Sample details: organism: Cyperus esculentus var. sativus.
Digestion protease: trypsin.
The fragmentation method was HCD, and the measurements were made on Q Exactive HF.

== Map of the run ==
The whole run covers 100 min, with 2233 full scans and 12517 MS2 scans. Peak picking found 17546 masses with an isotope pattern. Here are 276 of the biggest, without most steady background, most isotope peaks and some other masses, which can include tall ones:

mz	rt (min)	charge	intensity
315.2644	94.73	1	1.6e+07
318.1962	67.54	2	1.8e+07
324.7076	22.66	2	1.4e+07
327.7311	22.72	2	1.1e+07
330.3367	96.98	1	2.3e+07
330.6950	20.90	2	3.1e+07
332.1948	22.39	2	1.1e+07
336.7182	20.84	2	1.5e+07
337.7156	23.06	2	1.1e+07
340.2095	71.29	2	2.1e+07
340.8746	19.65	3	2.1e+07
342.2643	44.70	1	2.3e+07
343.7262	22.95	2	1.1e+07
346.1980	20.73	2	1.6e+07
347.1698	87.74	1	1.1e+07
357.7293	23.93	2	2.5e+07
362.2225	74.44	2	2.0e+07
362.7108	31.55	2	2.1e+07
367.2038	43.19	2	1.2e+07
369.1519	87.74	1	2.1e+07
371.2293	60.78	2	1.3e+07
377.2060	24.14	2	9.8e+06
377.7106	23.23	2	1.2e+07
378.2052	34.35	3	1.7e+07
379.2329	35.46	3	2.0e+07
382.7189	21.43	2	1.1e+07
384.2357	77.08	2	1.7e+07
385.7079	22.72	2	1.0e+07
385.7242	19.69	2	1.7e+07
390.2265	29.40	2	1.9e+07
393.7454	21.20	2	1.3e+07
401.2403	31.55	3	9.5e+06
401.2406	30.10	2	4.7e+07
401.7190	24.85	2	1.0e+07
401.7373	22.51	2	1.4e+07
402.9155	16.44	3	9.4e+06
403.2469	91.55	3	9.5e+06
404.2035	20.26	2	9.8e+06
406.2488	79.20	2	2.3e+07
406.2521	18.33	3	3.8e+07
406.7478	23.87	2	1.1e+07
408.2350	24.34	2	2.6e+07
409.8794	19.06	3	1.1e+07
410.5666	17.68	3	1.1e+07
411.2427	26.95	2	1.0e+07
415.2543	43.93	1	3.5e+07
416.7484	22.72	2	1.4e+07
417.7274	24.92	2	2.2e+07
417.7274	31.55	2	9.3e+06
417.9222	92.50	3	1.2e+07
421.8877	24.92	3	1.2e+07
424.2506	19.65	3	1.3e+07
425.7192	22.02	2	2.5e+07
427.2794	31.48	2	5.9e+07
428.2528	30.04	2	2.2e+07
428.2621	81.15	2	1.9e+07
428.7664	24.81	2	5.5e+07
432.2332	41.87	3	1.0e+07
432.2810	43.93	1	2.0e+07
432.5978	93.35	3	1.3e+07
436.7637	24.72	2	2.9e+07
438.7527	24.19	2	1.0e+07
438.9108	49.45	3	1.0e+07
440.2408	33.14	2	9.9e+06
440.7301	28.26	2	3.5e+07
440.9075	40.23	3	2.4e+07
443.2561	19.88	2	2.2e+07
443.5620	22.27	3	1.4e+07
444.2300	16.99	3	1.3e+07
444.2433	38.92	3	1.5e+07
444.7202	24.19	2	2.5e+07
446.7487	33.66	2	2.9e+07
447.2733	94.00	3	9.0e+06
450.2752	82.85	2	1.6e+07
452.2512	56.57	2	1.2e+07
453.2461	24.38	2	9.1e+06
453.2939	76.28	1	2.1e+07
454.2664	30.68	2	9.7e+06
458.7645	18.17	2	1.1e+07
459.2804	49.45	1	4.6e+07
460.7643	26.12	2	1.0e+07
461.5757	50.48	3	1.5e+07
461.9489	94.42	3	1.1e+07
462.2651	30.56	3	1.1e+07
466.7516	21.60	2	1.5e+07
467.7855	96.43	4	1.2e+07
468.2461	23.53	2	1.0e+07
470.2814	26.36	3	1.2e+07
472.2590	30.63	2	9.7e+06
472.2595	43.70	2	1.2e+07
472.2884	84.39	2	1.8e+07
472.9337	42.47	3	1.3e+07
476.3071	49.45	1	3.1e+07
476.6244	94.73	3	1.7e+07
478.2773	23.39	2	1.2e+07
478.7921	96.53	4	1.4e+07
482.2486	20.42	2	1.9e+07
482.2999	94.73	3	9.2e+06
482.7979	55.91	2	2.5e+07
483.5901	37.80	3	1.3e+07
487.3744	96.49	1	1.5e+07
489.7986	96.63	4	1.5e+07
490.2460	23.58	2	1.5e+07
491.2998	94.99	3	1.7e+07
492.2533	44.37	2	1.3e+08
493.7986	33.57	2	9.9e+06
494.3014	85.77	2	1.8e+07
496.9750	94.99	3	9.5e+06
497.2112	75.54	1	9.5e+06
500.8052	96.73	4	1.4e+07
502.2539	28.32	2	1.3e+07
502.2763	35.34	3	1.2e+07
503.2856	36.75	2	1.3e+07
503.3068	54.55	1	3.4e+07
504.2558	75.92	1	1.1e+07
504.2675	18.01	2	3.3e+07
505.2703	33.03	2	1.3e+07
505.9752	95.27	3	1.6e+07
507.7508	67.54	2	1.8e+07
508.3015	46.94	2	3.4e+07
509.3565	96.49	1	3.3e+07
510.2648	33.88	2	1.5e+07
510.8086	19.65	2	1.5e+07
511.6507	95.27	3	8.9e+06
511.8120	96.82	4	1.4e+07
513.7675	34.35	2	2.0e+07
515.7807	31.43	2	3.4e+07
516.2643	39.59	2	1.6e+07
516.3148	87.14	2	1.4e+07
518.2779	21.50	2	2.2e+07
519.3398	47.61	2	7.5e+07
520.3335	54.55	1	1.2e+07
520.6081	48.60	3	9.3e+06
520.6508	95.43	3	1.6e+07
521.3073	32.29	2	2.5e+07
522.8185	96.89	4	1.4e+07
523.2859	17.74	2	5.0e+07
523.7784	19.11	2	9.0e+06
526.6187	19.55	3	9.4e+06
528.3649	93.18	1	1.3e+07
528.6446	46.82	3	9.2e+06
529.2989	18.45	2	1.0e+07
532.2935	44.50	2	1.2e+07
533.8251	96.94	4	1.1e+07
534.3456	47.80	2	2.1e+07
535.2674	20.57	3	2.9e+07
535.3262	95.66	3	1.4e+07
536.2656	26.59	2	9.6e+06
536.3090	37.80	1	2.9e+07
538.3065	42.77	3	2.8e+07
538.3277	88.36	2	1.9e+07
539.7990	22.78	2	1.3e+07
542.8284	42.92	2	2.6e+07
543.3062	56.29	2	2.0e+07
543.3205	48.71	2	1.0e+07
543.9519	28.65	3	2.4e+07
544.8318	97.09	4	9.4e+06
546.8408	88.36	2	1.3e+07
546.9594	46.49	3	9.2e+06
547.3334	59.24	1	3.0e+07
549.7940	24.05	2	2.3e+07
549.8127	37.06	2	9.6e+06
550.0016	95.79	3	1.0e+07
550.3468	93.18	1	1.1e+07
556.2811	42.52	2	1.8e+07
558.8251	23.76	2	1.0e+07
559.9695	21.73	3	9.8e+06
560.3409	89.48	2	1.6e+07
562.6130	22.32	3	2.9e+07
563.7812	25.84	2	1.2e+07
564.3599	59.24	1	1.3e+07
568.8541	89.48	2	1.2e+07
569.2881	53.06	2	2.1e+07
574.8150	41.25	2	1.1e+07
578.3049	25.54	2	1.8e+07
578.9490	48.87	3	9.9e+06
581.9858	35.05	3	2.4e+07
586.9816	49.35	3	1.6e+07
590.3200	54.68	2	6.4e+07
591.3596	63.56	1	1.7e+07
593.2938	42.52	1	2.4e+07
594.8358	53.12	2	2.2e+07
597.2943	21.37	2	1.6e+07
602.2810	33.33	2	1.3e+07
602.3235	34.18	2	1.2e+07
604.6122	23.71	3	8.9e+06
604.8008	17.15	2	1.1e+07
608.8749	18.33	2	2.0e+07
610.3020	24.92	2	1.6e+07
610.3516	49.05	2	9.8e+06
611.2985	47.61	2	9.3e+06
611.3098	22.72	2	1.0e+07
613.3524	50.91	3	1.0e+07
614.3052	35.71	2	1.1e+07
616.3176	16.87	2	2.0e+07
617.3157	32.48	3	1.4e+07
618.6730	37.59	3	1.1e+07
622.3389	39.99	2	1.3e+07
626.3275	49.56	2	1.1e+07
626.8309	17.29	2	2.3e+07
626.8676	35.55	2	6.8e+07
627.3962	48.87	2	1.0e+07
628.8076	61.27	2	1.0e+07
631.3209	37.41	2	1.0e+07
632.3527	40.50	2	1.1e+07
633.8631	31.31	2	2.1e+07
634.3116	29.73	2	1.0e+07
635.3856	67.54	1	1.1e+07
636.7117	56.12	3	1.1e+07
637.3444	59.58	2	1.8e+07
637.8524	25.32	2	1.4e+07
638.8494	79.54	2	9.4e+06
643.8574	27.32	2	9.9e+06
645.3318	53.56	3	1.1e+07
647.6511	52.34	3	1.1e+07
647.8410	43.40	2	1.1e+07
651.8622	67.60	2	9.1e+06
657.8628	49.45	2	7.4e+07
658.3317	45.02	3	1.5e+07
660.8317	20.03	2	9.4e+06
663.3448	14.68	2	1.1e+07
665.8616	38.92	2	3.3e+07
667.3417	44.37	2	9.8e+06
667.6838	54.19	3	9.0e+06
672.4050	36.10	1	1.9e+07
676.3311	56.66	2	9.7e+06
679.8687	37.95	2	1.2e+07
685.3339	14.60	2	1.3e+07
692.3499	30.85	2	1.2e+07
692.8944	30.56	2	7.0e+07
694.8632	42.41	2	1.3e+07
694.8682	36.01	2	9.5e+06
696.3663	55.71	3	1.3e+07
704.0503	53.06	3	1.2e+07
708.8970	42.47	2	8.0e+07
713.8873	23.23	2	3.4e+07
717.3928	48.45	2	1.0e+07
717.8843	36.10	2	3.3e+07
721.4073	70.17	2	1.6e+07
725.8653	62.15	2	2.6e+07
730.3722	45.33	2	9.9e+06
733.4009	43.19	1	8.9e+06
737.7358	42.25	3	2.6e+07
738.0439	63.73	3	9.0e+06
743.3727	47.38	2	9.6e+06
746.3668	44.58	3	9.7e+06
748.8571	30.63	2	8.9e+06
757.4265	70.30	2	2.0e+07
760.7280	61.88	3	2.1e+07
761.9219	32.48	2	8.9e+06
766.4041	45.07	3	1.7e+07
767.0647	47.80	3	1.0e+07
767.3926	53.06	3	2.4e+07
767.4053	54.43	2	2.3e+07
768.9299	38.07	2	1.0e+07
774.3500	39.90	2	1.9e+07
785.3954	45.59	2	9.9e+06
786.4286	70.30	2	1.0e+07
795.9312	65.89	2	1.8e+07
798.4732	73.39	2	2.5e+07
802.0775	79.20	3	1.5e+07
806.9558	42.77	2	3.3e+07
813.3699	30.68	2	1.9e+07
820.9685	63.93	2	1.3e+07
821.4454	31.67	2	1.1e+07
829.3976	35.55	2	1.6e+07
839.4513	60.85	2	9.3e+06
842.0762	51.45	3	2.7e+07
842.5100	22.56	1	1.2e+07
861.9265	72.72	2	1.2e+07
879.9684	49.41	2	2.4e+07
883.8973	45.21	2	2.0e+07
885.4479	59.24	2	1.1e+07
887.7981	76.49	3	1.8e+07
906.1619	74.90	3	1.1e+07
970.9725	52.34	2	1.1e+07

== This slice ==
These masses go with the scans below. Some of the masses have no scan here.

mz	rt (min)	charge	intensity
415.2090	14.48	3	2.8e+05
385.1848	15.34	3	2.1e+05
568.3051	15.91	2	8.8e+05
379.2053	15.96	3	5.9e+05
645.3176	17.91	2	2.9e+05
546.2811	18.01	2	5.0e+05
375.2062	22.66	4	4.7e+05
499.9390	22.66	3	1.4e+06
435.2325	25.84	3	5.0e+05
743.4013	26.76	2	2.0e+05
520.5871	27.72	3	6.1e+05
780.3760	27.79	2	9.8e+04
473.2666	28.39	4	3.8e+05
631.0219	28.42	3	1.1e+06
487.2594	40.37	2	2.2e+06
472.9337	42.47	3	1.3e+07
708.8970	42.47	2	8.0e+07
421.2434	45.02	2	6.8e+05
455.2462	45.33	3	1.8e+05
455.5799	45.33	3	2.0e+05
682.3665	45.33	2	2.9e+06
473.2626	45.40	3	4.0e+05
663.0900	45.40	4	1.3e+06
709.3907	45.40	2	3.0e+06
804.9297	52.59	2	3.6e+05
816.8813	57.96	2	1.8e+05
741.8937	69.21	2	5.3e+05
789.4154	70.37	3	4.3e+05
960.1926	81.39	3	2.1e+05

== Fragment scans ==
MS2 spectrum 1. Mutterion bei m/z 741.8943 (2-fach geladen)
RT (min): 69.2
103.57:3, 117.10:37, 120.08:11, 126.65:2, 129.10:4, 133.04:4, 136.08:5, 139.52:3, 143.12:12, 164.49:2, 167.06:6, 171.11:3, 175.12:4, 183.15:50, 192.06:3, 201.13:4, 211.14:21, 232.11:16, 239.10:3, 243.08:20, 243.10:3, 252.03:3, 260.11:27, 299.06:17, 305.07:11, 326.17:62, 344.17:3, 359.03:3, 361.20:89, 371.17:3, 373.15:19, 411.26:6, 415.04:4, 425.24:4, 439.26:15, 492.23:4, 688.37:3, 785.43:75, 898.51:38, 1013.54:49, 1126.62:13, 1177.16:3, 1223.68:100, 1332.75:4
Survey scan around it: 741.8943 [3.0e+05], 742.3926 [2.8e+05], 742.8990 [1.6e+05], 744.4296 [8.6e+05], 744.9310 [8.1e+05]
Interpretation: VC(cam)PIDLPLVDWR
Probability correct: 99%
Explained peaks: 1223.68: y10; 361.20: y2; 785.43: y6; 326.17: int PID; 183.15: int PI-CO; 1013.54: y8; 898.51: y7; 260.11: b2; 211.14: int PI; 232.11: a2; 439.26: int PIDL; 1126.62: y9; 175.12: y1; 425.24: int PLVD; 133.04: imm C(cam); 688.37: y5; 371.17: int C(cam)PI

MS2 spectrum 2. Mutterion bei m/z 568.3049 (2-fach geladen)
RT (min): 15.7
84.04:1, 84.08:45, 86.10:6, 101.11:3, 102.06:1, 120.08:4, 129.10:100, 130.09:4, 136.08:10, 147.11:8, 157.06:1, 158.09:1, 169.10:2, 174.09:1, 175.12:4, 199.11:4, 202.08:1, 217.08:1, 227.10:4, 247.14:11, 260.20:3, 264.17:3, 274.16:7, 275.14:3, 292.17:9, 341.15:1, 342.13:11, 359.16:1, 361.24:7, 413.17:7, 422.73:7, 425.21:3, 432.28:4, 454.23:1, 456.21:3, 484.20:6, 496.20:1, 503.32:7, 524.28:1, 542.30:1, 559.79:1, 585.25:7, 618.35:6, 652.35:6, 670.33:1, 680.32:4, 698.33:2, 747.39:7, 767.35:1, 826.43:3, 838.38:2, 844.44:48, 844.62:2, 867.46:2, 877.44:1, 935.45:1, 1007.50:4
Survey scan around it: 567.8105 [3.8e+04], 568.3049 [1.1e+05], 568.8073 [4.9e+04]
Interpretation: KYPEDAATLK
Probability correct: 99%
Explained peaks: 129.10: y1-H2O; 844.44: y8; 84.08: imm K-NH3; 342.13: int PED; 136.08: imm Y; 292.17: b2; 147.11: y1; 422.73: y8++; 274.16: b2-H2O; 361.24: y3; 747.39: y7; 585.25: int PEDAAT; 413.17: int PEDA; 503.32: y5; 484.20: int PEDAA; 618.35: y6; 86.10: imm L/I; 432.28: y4; 130.09: y1-NH3; 1007.50: y9; 275.14: b2-NH3; 260.20: y2; 101.11: a1; 264.17: a2; 826.43: y8-H2O; 359.16: int DAAT; 559.79: p-NH3++; 84.04: imm E-H2O; 102.06: imm E

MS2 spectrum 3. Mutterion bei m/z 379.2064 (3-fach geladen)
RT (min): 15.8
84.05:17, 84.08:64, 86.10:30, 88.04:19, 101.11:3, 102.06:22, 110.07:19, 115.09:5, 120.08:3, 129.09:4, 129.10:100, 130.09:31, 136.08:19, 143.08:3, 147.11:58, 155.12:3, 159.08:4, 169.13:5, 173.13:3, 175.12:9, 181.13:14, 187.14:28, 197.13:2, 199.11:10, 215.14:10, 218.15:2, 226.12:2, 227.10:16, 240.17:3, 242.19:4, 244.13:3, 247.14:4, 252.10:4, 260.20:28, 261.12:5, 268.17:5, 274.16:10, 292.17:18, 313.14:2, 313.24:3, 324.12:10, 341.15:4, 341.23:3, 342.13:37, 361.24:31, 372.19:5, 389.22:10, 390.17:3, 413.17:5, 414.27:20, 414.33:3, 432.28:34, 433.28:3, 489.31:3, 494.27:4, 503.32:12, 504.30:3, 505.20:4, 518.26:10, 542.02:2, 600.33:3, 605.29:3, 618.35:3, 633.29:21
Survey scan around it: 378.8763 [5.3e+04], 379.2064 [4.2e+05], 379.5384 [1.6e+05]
The same neutral mass as scan 2, in a different charge state and at about the same time. Shared peaks include that scan's b2, y1, y2, y3, y4, y5 and y6.
Interpretation: KYPEDAATLK
Probability correct: 99%
Explained peaks: 129.10: y1-H2O; 84.08: imm K-NH3; 147.11: y1; 342.13: int PED; 432.28: y4; 361.24: y3; 130.09: y1-NH3; 86.10: imm L/I; 187.14: int TL-CO; 260.20: y2; 102.06: imm E; 633.29: b5; 414.27: y4-H2O; 136.08: imm Y; 88.04: imm D; 292.17: b2; 84.05: imm E-H2O; 227.10: int PE; 503.32: y5; 324.12: int PED-H2O; 199.11: int PE-CO; 518.26: b4; 215.14: int TL; 389.22: b3; 274.16: b2-H2O; 261.12: int YP; 115.09: int AA-CO; 372.19: b3-NH3; 413.17: int PEDA; 242.19: y2-H2O; 505.20: int YPED; 605.29: a5; 244.13: int AAT; 390.17: int YPE; 101.11: a1; 143.08: int AA; 618.35: y6; 226.12: int AAT-H2O; 197.13: int TL-H2O

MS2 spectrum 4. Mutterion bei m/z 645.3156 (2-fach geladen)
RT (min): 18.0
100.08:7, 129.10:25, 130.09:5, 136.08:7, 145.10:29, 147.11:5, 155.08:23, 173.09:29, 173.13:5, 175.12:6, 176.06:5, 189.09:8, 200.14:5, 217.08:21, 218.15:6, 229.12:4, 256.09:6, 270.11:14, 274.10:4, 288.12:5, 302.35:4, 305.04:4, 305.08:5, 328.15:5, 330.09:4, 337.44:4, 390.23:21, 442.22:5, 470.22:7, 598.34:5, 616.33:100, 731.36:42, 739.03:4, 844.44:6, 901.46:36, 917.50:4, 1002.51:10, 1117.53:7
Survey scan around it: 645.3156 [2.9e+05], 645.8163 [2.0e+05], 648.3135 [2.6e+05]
Interpretation: ATDTGIDPETAAK
Probability correct: 99%
Explained peaks: 616.33: y6; 731.36: y7; 901.46: y9; 173.09: b2; 145.10: a2; 129.10: y1-H2O; 155.08: b2-H2O; 217.08: int TD; 390.23: y4; 270.11: b3-H2O; 1002.51: y10; 189.09: int TD-CO; 1117.53: y11; 218.15: y2; 844.44: y8; 288.12: b3; 200.14: y2-H2O; 147.11: y1; 328.15: int PET; 130.09: y1-NH3; 229.12: int ID

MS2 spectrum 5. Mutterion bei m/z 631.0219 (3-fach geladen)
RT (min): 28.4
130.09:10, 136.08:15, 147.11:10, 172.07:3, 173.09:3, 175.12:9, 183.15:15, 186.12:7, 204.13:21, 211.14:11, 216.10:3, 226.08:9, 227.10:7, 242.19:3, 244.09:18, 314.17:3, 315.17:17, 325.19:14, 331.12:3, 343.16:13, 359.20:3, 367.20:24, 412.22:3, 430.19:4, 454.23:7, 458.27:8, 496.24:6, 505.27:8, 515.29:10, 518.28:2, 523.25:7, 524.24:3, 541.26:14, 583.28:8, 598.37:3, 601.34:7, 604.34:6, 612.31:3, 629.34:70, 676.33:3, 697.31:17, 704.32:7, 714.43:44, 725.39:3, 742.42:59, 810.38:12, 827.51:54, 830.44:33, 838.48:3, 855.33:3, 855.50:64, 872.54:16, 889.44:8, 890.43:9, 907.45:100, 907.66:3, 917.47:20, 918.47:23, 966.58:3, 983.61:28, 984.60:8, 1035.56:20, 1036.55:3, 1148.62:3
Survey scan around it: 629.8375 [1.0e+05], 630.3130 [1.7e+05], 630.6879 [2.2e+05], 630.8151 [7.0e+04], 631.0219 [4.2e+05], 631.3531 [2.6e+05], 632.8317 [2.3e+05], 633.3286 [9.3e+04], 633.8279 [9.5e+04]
Interpretation: RTTVGNLLKPLNSEYGK via the M+1 peak
Probability correct: 99%
Explained peaks: 907.45: y8; 629.34: b6; 855.50: b8; 742.42: b7; 827.51: a8; 714.43: a7; 983.61: b9; 367.20: y3; 204.13: y2; 1035.56: y9; 697.31: y6; 315.17: b6++; 136.08: imm Y; 183.15: int PL-CO; 541.26: int PLNSE; 325.19: int PLN; 211.14: int PL; 130.09: y1-NH3; 515.29: b5; 147.11: y1; 890.43: y8-NH3; 583.28: y5; 889.44: y8-H2O; 458.27: b4; 601.34: a6; 454.23: y8++; 704.32: int PLNSEY; 186.12: y2-H2O; 496.24: y4; 242.19: int LK; 725.39: b7-NH3; 412.22: int PLNS; 172.07: int GN; 359.20: b3; 612.31: b6-NH3; 838.48: b8-NH3; 331.12: int NSE; 966.58: b9-NH3; 1148.62: y10; 518.28: y9++

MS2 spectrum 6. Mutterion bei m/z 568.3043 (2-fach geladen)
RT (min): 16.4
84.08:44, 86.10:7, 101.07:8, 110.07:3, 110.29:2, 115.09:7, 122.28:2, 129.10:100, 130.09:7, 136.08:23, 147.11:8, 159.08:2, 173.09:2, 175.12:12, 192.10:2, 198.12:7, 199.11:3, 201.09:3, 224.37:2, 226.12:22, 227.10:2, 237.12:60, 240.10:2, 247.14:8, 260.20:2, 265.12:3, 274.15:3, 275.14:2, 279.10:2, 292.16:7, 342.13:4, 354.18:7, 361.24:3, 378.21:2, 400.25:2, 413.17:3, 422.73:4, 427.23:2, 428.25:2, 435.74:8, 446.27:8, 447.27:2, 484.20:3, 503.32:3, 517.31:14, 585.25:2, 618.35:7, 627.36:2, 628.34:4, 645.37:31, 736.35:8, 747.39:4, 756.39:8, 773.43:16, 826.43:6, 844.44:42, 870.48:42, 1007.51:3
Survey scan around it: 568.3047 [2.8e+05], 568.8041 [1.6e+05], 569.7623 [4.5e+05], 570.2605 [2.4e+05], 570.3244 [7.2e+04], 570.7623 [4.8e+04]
The same precursor as scan 2. The peaks in common include scan 2's y2, y3, y5, y6, y7, y8, y8++ and y9.
Interpretation: KYPEDAATLK
Probability correct: 99%
Explained peaks: 129.10: y1-H2O; 84.08: imm K-NH3; 844.44: y8; 136.08: imm Y; 147.11: y1; 130.09: y1-NH3; 86.10: imm L/I; 292.16: b2; 618.35: y6; 826.43: y8-H2O; 747.39: y7; 422.73: y8++; 342.13: int PED; 484.20: int PEDAA; 413.17: int PEDA; 361.24: y3; 274.15: b2-H2O; 1007.51: y9; 503.32: y5; 260.20: y2; 275.14: b2-NH3; 585.25: int PEDAAT

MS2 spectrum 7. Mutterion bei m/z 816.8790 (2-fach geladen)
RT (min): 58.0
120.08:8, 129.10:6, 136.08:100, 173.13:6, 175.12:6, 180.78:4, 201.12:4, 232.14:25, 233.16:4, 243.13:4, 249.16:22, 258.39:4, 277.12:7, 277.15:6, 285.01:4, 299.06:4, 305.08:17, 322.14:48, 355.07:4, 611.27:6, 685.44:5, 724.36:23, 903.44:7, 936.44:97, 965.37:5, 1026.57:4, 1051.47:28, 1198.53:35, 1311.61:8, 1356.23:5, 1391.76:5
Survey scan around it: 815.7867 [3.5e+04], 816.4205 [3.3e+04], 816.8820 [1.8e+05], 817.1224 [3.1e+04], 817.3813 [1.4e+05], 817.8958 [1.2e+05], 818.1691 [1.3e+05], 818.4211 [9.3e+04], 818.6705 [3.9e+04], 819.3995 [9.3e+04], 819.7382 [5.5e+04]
Interpretation: SAYLFDPDIYTDGR
Probability correct: 99%
Explained peaks: 136.08: imm Y; 936.44: y8; 322.14: b3; 1198.53: y10; 1051.47: y9; 232.14: y2; 724.36: y6; 249.16: int YL-CO; 1311.61: y11; 120.08: imm F; 175.12: y1; 611.27: y5; 277.15: int YL

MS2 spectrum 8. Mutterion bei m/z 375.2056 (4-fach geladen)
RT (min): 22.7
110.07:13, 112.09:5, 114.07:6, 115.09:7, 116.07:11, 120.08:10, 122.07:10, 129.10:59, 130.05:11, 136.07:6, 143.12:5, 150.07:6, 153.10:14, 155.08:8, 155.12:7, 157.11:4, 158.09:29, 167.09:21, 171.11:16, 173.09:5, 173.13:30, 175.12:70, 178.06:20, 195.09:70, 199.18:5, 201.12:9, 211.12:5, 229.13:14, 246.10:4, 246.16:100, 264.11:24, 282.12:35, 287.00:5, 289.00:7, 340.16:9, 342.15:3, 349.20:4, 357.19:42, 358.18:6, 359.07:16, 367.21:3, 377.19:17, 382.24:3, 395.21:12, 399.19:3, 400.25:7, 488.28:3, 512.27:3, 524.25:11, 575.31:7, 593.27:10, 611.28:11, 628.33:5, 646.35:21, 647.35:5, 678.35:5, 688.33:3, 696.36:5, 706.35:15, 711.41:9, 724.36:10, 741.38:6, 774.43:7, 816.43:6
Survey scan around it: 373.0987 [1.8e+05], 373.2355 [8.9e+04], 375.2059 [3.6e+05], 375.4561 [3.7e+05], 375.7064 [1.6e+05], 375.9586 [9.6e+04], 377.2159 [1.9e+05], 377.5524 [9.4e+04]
Interpretation: GHSLESIKASIEAR
Probability correct: 99%
Explained peaks: 246.16: y2; 175.12: y1; 195.09: b2; 357.19: y3-H2O; 282.12: b3; 173.13: int SL-CO; 158.09: y1-NH3; 264.11: b3-H2O; 646.35: y6; 167.09: a2; 377.19: b4-H2O; 706.35: b7-H2O; 229.13: y2-NH3; 110.07: imm H; 395.21: b4; 524.25: b5; 611.28: b6; 593.27: b6-H2O; 724.36: b7; 201.12: int SL; 575.31: y5; 628.33: y6-H2O; 112.09: imm R-NH3; 157.11: y1-H2O; 488.28: y4

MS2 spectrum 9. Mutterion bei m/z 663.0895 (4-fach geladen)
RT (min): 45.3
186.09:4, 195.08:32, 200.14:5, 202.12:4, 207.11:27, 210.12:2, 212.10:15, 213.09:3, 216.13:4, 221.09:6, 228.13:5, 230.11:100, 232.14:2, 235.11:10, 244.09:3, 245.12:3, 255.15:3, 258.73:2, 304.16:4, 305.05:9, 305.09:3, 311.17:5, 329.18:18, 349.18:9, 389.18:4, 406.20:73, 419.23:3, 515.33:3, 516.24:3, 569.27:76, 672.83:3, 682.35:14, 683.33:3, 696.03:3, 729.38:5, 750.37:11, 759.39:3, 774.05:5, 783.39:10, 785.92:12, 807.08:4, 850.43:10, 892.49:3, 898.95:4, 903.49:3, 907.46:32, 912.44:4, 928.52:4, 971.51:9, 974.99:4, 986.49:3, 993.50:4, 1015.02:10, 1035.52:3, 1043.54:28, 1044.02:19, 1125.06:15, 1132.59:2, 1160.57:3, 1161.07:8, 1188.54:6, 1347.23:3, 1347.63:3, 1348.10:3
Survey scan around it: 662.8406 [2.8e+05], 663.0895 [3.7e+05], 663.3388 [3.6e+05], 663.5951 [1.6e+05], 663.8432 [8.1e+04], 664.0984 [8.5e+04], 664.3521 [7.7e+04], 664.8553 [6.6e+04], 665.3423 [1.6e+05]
Interpretation: TQVAYGSKNEIIRFEETLYGSSR via the M+1 peak
Probability correct: 99%
Explained peaks: 230.11: b2; 569.27: y5; 406.20: y4; 907.46: y15++; 1043.54: y18++; 207.11: int AY-CO; 329.18: b3; 212.10: b2-H2O; 1125.06: y19++; 682.35: y6; 785.92: y13++; 750.37: y19+++; 850.43: y14++; 1015.02: y17++; 235.11: int AY; 783.39: y7; 349.18: y3; 971.51: y16++; 1161.07: y20++ isotope; 1188.54: y10; 221.09: int YG; 729.38: y12++; 774.05: y20+++; 311.17: b3-H2O; 200.14: int QV-CO; 228.13: int QV; 202.12: a2; 912.44: y8; 216.13: int SK; 974.99: b17-H2O++; 898.95: y15-NH3++; 389.18: y4-NH3; 807.08: y21+++; 245.12: y2-NH3; 213.09: b2-NH3; 1160.57: y20++; 696.03: y18+++; 672.83: y11++; 244.09: int NE

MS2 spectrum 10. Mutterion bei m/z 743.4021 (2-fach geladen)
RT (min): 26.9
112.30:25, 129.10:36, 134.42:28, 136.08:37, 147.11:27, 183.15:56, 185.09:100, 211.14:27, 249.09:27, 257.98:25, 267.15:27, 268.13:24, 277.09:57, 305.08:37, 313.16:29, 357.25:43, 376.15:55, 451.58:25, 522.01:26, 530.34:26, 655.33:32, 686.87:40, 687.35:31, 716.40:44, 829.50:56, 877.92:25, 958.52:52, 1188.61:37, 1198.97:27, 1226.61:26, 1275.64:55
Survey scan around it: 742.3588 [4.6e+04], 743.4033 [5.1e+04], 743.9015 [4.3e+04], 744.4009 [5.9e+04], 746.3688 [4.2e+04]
Interpretation: IPSTEEIADRINK
Probability correct: 99%
Explained peaks: 829.50: y7; 183.15: a2; 1275.64: y11; 958.52: y8; 716.40: y6; 686.87: y12++; 1188.61: y10; 129.10: y1-H2O; 147.11: y1; 211.14: b2; 530.34: y4

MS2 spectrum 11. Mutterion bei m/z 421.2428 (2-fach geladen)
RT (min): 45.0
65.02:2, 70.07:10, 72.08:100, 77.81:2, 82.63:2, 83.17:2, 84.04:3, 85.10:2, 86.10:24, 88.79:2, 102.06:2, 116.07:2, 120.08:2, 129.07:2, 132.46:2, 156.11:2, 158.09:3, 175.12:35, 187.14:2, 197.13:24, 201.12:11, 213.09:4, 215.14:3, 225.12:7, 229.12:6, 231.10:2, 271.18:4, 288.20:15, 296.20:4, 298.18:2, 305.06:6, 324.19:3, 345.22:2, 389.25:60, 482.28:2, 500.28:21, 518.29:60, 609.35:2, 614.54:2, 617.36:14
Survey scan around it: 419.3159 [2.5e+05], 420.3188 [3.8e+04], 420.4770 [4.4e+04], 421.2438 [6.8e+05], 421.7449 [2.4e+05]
Interpretation: (pyro)-QLVETLR
Probability correct: 90%
Explained peaks: 72.08: imm V; 518.29: y4; 389.25: y3; 175.12: y1; 197.13: a2; 86.10: imm L/I; 500.28: y4-H2O; 288.20: y2; 617.36: y5; 201.12: int VE-CO; 225.12: b2; 229.12: int VE; 296.20: a3; 213.09: int ET-H2O; 271.18: y2-NH3; 84.04: a1; 324.19: b3; 158.09: y1-NH3; 215.14: int TL; 102.06: imm E; 187.14: int TL-CO; 231.10: int ET

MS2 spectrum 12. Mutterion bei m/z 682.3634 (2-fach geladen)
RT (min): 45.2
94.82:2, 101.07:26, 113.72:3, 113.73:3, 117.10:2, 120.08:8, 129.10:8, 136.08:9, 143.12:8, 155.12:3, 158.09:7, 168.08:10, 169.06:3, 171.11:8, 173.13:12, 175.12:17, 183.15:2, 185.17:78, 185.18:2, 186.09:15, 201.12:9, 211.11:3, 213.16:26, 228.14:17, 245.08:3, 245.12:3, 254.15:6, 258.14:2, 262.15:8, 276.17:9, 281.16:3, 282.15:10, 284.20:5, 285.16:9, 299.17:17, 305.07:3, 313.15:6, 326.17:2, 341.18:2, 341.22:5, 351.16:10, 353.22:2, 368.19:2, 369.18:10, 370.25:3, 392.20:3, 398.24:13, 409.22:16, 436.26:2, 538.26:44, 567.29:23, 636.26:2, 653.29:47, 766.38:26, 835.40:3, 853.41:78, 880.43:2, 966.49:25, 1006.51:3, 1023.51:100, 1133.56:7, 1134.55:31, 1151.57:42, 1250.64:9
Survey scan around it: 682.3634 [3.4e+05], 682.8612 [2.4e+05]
Interpretation: IVQGLSIDEFSR
Probability correct: 99%
Explained peaks: 1023.51: y9; 185.17: a2; 853.41: y7; 653.29: y5; 538.26: y4; 1151.57: y10; 1134.55: y10-NH3; 101.07: imm Q; 213.16: b2; 766.38: y6; 966.49: y8; 567.29: y10-H2O++; 175.12: y1; 228.14: int VQ; 299.17: int QGL; 409.22: y3; 186.09: int QG; 398.24: b4; 173.13: int LS-CO; 285.16: int VQG; 201.12: int LS; 1250.64: y11; 143.12: int GL-CO; 120.08: imm F; 262.15: y2; 171.11: int GL; 158.09: y1-NH3; 1133.56: y10-H2O; 341.22: b3; 245.12: y2-NH3; 245.08: int DE; 392.20: y3-NH3; 370.25: a4; 835.40: y7-H2O; 636.26: y5-NH3; 258.14: int GLS

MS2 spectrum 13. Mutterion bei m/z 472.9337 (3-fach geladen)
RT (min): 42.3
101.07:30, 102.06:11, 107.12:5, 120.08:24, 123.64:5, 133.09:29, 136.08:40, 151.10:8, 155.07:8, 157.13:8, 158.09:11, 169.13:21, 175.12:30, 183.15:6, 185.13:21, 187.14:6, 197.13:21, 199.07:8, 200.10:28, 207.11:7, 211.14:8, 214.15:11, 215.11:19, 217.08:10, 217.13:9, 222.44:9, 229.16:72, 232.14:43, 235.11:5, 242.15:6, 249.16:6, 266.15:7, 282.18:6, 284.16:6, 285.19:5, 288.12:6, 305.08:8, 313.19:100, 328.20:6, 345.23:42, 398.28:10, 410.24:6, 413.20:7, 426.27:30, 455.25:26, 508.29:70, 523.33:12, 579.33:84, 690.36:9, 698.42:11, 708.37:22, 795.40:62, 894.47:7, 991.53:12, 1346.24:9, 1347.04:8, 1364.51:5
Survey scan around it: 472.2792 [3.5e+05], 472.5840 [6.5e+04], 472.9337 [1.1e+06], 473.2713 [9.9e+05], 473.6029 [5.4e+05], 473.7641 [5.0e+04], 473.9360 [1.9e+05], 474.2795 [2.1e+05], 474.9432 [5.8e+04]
Interpretation: IAQIPVSEAYLGR
Probability correct: 99%
Explained peaks: 313.19: b3; 579.33: y5; 508.29: y4; 795.40: y7; 232.14: y2; 345.23: y3; 136.08: imm Y; 175.12: y1; 101.07: imm Q; 426.27: b4; 200.10: int AQ; 708.37: y6; 169.13: int PV-CO; 197.13: int PV; 185.13: b2; 215.11: y2-NH3; 523.33: b5; 991.53: y9; 102.06: imm E; 158.09: y1-NH3; 214.15: int QI-CO; 217.08: int SE; 398.28: a4; 690.36: y6-H2O; 157.13: a2; 199.07: int SE-H2O; 211.14: int IP; 266.15: int PVS-H2O; 413.20: int PVSE; 207.11: int AY-CO; 894.47: y8; 242.15: int QI; 288.12: int SEA; 410.24: int AQIP; 183.15: int IP-CO; 328.20: y3-NH3; 284.16: int PVS; 235.11: int AY; 285.19: a3

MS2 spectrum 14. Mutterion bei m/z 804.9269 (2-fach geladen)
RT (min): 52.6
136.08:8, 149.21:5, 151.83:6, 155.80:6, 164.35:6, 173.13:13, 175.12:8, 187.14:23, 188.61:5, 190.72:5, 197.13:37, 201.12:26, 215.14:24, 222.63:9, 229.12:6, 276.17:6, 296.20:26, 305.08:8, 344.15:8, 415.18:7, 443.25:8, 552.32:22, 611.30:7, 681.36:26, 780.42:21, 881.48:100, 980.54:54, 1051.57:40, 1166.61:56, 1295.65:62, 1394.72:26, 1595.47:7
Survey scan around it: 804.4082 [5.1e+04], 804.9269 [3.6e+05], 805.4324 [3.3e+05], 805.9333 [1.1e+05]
Interpretation: LTVEDAVTVEYITR
Probability correct: 99%
Explained peaks: 881.48: y7; 1295.65: y11; 1166.61: y10; 980.54: y8; 1051.57: y9; 197.13: b2-H2O; 296.20: b3-H2O; 681.36: y5; 201.12: int TV; 1394.72: y12; 215.14: b2; 187.14: a2; 552.32: y4; 780.42: y6; 173.13: int TV-CO; 175.12: y1; 443.25: b4; 344.15: int VED; 136.08: imm Y; 611.30: b6-H2O; 415.18: int VEDA; 229.12: int VE; 276.17: y2

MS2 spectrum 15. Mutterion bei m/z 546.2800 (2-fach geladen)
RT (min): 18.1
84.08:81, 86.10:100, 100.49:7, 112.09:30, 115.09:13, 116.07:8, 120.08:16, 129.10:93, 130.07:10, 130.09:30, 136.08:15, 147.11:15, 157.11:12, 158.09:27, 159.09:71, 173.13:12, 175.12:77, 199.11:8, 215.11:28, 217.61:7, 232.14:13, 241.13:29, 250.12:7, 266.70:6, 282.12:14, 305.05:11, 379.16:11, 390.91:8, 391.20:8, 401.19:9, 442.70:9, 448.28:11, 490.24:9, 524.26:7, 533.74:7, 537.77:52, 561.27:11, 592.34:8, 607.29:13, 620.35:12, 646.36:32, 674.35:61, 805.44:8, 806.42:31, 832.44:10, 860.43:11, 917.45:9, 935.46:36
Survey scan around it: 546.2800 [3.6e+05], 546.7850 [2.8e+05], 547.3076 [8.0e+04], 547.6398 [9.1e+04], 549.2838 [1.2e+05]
Interpretation: RESTSLWGR
Probability correct: 90%
Explained peaks: 86.10: imm L/I; 175.12: y1; 159.09: imm W; 674.35: b6; 537.77: p-NH3++; 935.46: y8; 646.36: a6; 806.42: y7; 112.09: imm R-NH3; 215.11: y2-NH3; 158.09: y1-NH3; 232.14: y2; 157.11: y1-H2O; 860.43: b7; 561.27: b5; 832.44: a7; 401.19: y3-NH3; 917.45: b8

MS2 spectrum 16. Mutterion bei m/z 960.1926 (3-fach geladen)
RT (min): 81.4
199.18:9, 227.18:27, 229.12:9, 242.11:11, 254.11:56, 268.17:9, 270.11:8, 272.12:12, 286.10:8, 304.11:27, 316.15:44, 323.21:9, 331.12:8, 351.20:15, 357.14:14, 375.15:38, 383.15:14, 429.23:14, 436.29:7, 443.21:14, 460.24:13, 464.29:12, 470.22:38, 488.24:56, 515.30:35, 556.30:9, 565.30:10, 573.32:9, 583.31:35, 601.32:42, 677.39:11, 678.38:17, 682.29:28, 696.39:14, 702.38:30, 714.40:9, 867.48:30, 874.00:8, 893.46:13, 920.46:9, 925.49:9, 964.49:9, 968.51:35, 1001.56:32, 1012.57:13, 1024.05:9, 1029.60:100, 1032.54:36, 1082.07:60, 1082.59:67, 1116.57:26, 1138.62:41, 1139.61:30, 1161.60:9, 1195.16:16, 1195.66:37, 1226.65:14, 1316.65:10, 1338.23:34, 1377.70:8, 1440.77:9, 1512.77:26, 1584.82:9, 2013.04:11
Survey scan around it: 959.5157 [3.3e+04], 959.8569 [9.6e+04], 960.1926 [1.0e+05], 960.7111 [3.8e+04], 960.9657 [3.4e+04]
Interpretation: ATSDLLLVQSDLYTLVDGFVIRNPAR via the M+2 peak
Probability correct: 90%
Explained peaks: 1029.60: y9; 1082.07: y19++; 488.24: b5; 316.15: int SDL; 601.32: b6; 1138.62: y20++; 470.22: b5-H2O; 375.15: b4; 1195.66: y21++ isotope; 1032.54: y18++; 583.31: b6-H2O; 515.30: y9++; 968.51: y17++; 867.48: y15++; 304.11: int TSD; 227.18: int LL; 1195.16: y21++; 1226.65: y11-NH3; 429.23: int SDLL; 696.39: b7-H2O; 357.14: b4-H2O; 460.24: a5; 1012.57: y9-NH3; 272.12: int VDG; 242.11: b3-H2O; 573.32: a6; 1024.05: y18-NH3++; 714.40: b7; 199.18: int LL-CO; 229.12: int DL; 1440.77: y13-NH3; 286.10: int TSD-H2O

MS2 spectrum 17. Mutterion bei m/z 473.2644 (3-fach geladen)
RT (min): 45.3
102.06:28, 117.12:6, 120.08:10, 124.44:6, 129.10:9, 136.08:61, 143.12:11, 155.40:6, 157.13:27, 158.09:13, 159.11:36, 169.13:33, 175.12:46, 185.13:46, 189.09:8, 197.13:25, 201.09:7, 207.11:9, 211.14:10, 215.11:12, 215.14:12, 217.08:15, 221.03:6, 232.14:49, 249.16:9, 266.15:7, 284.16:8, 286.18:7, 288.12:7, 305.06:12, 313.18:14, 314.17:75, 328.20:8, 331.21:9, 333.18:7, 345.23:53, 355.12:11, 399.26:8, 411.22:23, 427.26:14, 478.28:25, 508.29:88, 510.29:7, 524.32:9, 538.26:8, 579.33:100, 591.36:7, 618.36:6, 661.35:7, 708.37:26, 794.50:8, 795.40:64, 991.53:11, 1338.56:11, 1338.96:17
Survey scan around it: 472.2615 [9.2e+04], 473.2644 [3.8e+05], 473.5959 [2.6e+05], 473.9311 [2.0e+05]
Relative to scan 13, this peptide measures about 0.99 Da heavier. The peaks in common include that scan's y1, y2, y3, y4, y5, y6, y7 and y9. Shifted by that mass: that scan's b3 to 314.17, b4 to 427.26, b5 to 524.32.
Interpretation: IAQ(deam)IPVSEAYLGR
Probability correct: 95%
Explained peaks: 579.33: y5; 508.29: y4; 314.17: b3; 795.40: y7; 136.08: imm Y; 345.23: y3; 232.14: y2; 185.13: b2; 175.12: y1; 169.13: int PV-CO; 102.06: imm E; 157.13: a2; 708.37: y6; 197.13: int PV; 411.22: int AQ(deam)IP; 217.08: int SE; 427.26: b4; 158.09: y1-NH3; 215.11: y2-NH3; 991.53: y9; 211.14: int IP; 524.32: b5; 328.20: y3-NH3; 284.16: int PVS; 189.09: int SE-CO; 201.09: int AQ(deam); 286.18: a3

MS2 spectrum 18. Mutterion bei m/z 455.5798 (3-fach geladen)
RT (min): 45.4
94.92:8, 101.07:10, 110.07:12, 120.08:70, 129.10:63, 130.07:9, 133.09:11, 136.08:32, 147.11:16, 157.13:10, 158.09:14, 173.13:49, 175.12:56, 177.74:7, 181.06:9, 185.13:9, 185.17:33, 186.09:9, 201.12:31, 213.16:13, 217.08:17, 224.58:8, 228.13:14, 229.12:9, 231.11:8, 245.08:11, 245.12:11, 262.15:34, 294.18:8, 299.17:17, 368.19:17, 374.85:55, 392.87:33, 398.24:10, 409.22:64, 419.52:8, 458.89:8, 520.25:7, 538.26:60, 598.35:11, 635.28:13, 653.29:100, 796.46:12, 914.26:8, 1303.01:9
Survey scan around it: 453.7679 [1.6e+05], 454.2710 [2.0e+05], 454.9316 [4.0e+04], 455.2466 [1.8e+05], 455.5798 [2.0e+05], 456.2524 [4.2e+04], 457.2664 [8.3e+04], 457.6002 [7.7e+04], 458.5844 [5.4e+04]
Interpretation: IVQGLSIDEFSR via the M+1 peak
Probability correct: 99%
Explained peaks: 653.29: y5; 120.08: imm F; 409.22: y3; 538.26: y4; 175.12: y1; 173.13: int LS-CO; 262.15: y2; 185.17: a2; 201.12: int LS; 217.08: int DE-CO; 299.17: int QGL; 228.13: int VQ; 158.09: y1-NH3; 635.28: y5-H2O; 213.16: b2; 245.12: y2-NH3; 245.08: int DE; 101.07: imm Q; 398.24: b4; 229.12: int ID; 186.09: int QG; 520.25: y4-H2O

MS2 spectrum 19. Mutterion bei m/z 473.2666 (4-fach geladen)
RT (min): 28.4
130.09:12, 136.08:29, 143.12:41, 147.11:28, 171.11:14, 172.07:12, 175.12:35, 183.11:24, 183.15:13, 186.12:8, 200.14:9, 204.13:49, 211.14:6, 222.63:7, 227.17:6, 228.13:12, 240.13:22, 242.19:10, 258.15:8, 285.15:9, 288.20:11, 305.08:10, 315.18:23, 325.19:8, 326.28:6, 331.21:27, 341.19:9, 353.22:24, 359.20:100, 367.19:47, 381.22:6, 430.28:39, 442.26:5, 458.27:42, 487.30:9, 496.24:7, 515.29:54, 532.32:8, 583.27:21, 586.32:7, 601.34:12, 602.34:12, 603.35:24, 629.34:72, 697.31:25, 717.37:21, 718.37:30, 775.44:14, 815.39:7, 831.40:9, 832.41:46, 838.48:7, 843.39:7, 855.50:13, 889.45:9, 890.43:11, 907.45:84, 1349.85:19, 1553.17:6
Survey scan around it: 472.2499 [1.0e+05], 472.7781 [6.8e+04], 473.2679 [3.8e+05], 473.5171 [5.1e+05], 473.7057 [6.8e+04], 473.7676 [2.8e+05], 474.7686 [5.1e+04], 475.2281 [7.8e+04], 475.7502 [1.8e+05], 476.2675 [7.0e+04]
Interpretation: RTTVGNLLKPLNSEYGK
Probability correct: 99%
Explained peaks: 359.20: b3; 907.45: y8; 629.34: b6; 515.29: b5; 204.13: y2; 367.19: y3; 458.27: b4; 430.28: a4; 136.08: imm Y; 147.11: y1; 331.21: a3; 697.31: y6; 583.27: y5; 855.50: b8; 183.15: int PL-CO; 172.07: int GN; 130.09: y1-NH3; 601.34: a6; 228.13: int NL; 890.43: y8-NH3; 242.19: int LK; 200.14: int NL-CO; 341.19: b3-H2O; 889.45: y8-H2O; 487.30: a5; 285.15: int GNL; 325.19: int PLN; 532.32: b10-NH3++; 258.15: b2; 186.12: y2-H2O; 838.48: b8-NH3; 496.24: y4; 227.17: int LL; 211.14: int PL

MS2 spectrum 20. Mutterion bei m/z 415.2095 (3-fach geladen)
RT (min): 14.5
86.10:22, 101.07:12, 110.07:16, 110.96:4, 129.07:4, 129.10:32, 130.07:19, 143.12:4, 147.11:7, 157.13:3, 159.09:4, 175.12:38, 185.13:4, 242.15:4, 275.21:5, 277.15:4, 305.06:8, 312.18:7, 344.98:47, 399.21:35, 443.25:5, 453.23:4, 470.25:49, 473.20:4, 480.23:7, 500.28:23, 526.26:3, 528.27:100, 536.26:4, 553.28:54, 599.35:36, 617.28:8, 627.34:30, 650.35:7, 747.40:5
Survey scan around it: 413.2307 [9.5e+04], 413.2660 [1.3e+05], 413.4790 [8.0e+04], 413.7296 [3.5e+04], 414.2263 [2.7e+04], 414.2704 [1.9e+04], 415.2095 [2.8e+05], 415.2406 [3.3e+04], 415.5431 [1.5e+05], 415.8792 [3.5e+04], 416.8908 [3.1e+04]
Interpretation: RAGWGVM(ox)ASHR
Probability correct: 99%
Explained peaks: 528.27: b5; 553.28: y5-CH4SO; 470.25: y4; 175.12: y1; 599.35: a6; 399.21: y3; 627.34: b6; 500.28: a5; 110.07: imm H; 101.07: int AG-CO; 617.28: y5; 312.18: y2; 480.23: y8++; 159.09: imm W; 453.23: y4-NH3; 129.07: int AG

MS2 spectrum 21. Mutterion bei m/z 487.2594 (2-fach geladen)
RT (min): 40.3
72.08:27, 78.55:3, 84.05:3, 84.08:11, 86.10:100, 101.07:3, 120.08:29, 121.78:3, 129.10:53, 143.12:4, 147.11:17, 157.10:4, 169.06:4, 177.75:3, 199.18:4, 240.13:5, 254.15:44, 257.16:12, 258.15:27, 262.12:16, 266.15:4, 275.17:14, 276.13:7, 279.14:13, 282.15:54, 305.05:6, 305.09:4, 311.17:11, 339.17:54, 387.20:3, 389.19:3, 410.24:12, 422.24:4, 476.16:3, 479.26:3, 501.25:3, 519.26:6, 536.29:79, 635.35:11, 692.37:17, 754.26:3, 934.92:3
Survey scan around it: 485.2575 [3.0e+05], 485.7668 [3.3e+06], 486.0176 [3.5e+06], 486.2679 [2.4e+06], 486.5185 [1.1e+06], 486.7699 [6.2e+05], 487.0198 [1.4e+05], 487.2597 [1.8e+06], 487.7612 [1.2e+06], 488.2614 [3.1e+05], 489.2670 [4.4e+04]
Interpretation: (pyro)-QGIGVGGFQK
Probability correct: 99%
Explained peaks: 86.10: imm L/I; 536.29: y5; 339.17: b4; 282.15: b3; 129.10: y1-H2O; 254.15: a3; 120.08: imm F; 258.15: y2-NH3; 72.08: imm V; 692.37: y7; 147.11: y1; 262.12: int GGF; 275.17: y2; 257.16: y2-H2O; 84.08: imm K-NH3; 311.17: a4; 635.35: y6; 276.13: int FQ; 519.26: y5-NH3; 157.10: int GV; 169.06: b2; 422.24: y3; 101.07: imm Q; 479.26: y4; 84.05: a1

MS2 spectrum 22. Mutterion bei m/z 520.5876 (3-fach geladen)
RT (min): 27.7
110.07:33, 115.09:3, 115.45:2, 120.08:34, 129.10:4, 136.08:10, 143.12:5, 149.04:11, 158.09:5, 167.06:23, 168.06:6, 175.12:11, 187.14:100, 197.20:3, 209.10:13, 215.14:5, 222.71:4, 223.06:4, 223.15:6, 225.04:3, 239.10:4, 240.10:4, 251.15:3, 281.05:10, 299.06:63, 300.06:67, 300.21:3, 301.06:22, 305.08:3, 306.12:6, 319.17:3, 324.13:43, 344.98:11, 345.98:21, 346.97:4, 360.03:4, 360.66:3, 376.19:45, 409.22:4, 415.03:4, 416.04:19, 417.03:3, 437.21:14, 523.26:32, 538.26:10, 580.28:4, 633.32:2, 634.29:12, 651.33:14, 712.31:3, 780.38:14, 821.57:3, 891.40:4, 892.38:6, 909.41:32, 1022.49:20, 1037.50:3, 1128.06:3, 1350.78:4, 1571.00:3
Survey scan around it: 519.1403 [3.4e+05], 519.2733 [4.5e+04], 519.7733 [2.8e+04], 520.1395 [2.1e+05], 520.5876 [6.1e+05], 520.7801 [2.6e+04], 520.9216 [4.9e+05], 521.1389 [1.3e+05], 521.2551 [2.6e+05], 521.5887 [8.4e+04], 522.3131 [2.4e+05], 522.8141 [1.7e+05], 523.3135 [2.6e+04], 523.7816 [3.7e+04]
Interpretation: TLDAHIEEQFGSGR
Probability correct: 99%
Explained peaks: 187.14: a2; 376.19: y4; 324.13: int DAH; 120.08: imm F; 110.07: imm H; 523.26: y5; 909.41: y8; 1022.49: y9; 651.33: y6; 780.38: b7; 437.21: int LDAH; 209.10: int AH; 634.29: y6-NH3; 175.12: y1; 538.26: b5; 223.15: int HI-CO; 892.38: y8-NH3; 215.14: b2; 158.09: y1-NH3; 891.40: y8-H2O; 580.28: y10++; 319.17: y3; 251.15: int HI; 1037.50: b9; 633.32: y6-H2O

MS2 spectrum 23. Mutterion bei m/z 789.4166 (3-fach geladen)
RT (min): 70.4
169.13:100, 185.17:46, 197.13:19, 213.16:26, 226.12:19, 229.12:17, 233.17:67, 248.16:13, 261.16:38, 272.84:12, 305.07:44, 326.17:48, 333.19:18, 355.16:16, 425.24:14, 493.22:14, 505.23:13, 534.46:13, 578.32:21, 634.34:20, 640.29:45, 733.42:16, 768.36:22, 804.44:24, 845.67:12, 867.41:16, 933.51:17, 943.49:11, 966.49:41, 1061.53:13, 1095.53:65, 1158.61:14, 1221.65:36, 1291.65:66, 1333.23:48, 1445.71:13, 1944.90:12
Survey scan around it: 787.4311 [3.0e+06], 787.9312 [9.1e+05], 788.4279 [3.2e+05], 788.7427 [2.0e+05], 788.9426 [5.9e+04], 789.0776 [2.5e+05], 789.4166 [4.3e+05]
Interpretation: LVTGLGGSGLAM(ox)PVEVVQFC(cam)WK via the M+2 peak
Probability correct: 90%
Explained peaks: 1291.65: y10; 1095.53: y8; 326.17: int PVE; 185.17: a2; 640.29: y4; 966.49: y7; 213.16: b2; 768.36: y5; 333.19: y2; 867.41: y6; 493.22: y3

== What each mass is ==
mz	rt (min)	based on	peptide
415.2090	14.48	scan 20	RAGWGVM(ox)ASHR
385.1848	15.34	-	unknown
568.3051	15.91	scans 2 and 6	KYPEDAATLK
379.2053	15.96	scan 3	KYPEDAATLK
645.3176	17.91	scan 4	ATDTGIDPETAAK
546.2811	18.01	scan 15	RESTSLWGR
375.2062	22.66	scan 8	GHSLESIKASIEAR
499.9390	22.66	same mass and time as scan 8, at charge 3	GHSLESIKASIEAR
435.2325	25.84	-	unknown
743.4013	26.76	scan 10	IPSTEEIADRINK
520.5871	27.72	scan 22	TLDAHIEEQFGSGR
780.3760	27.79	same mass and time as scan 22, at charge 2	TLDAHIEEQFGSGR
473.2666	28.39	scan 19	RTTVGNLLKPLNSEYGK
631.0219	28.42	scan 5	RTTVGNLLKPLNSEYGK via the M+1 peak
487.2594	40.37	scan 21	(pyro)-QGIGVGGFQK
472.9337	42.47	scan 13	IAQIPVSEAYLGR
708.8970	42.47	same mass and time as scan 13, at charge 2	IAQIPVSEAYLGR
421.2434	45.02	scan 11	(pyro)-QLVETLR
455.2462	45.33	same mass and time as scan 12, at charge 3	IVQGLSIDEFSR
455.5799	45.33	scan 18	IVQGLSIDEFSR via the M+1 peak
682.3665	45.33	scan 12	IVQGLSIDEFSR
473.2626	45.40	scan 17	IAQ(deam)IPVSEAYLGR
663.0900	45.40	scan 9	TQVAYGSKNEIIRFEETLYGSSR via the M+1 peak
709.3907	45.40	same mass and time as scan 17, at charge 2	IAQ(deam)IPVSEAYLGR
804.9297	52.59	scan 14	LTVEDAVTVEYITR
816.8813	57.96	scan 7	SAYLFDPDIYTDGR
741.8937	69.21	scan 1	VC(cam)PIDLPLVDWR
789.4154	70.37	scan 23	LVTGLGGSGLAM(ox)PVEVVQFC(cam)WK via the M+2 peak
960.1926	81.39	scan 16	ATSDLLLVQSDLYTLVDGFVIRNPAR via the M+2 peak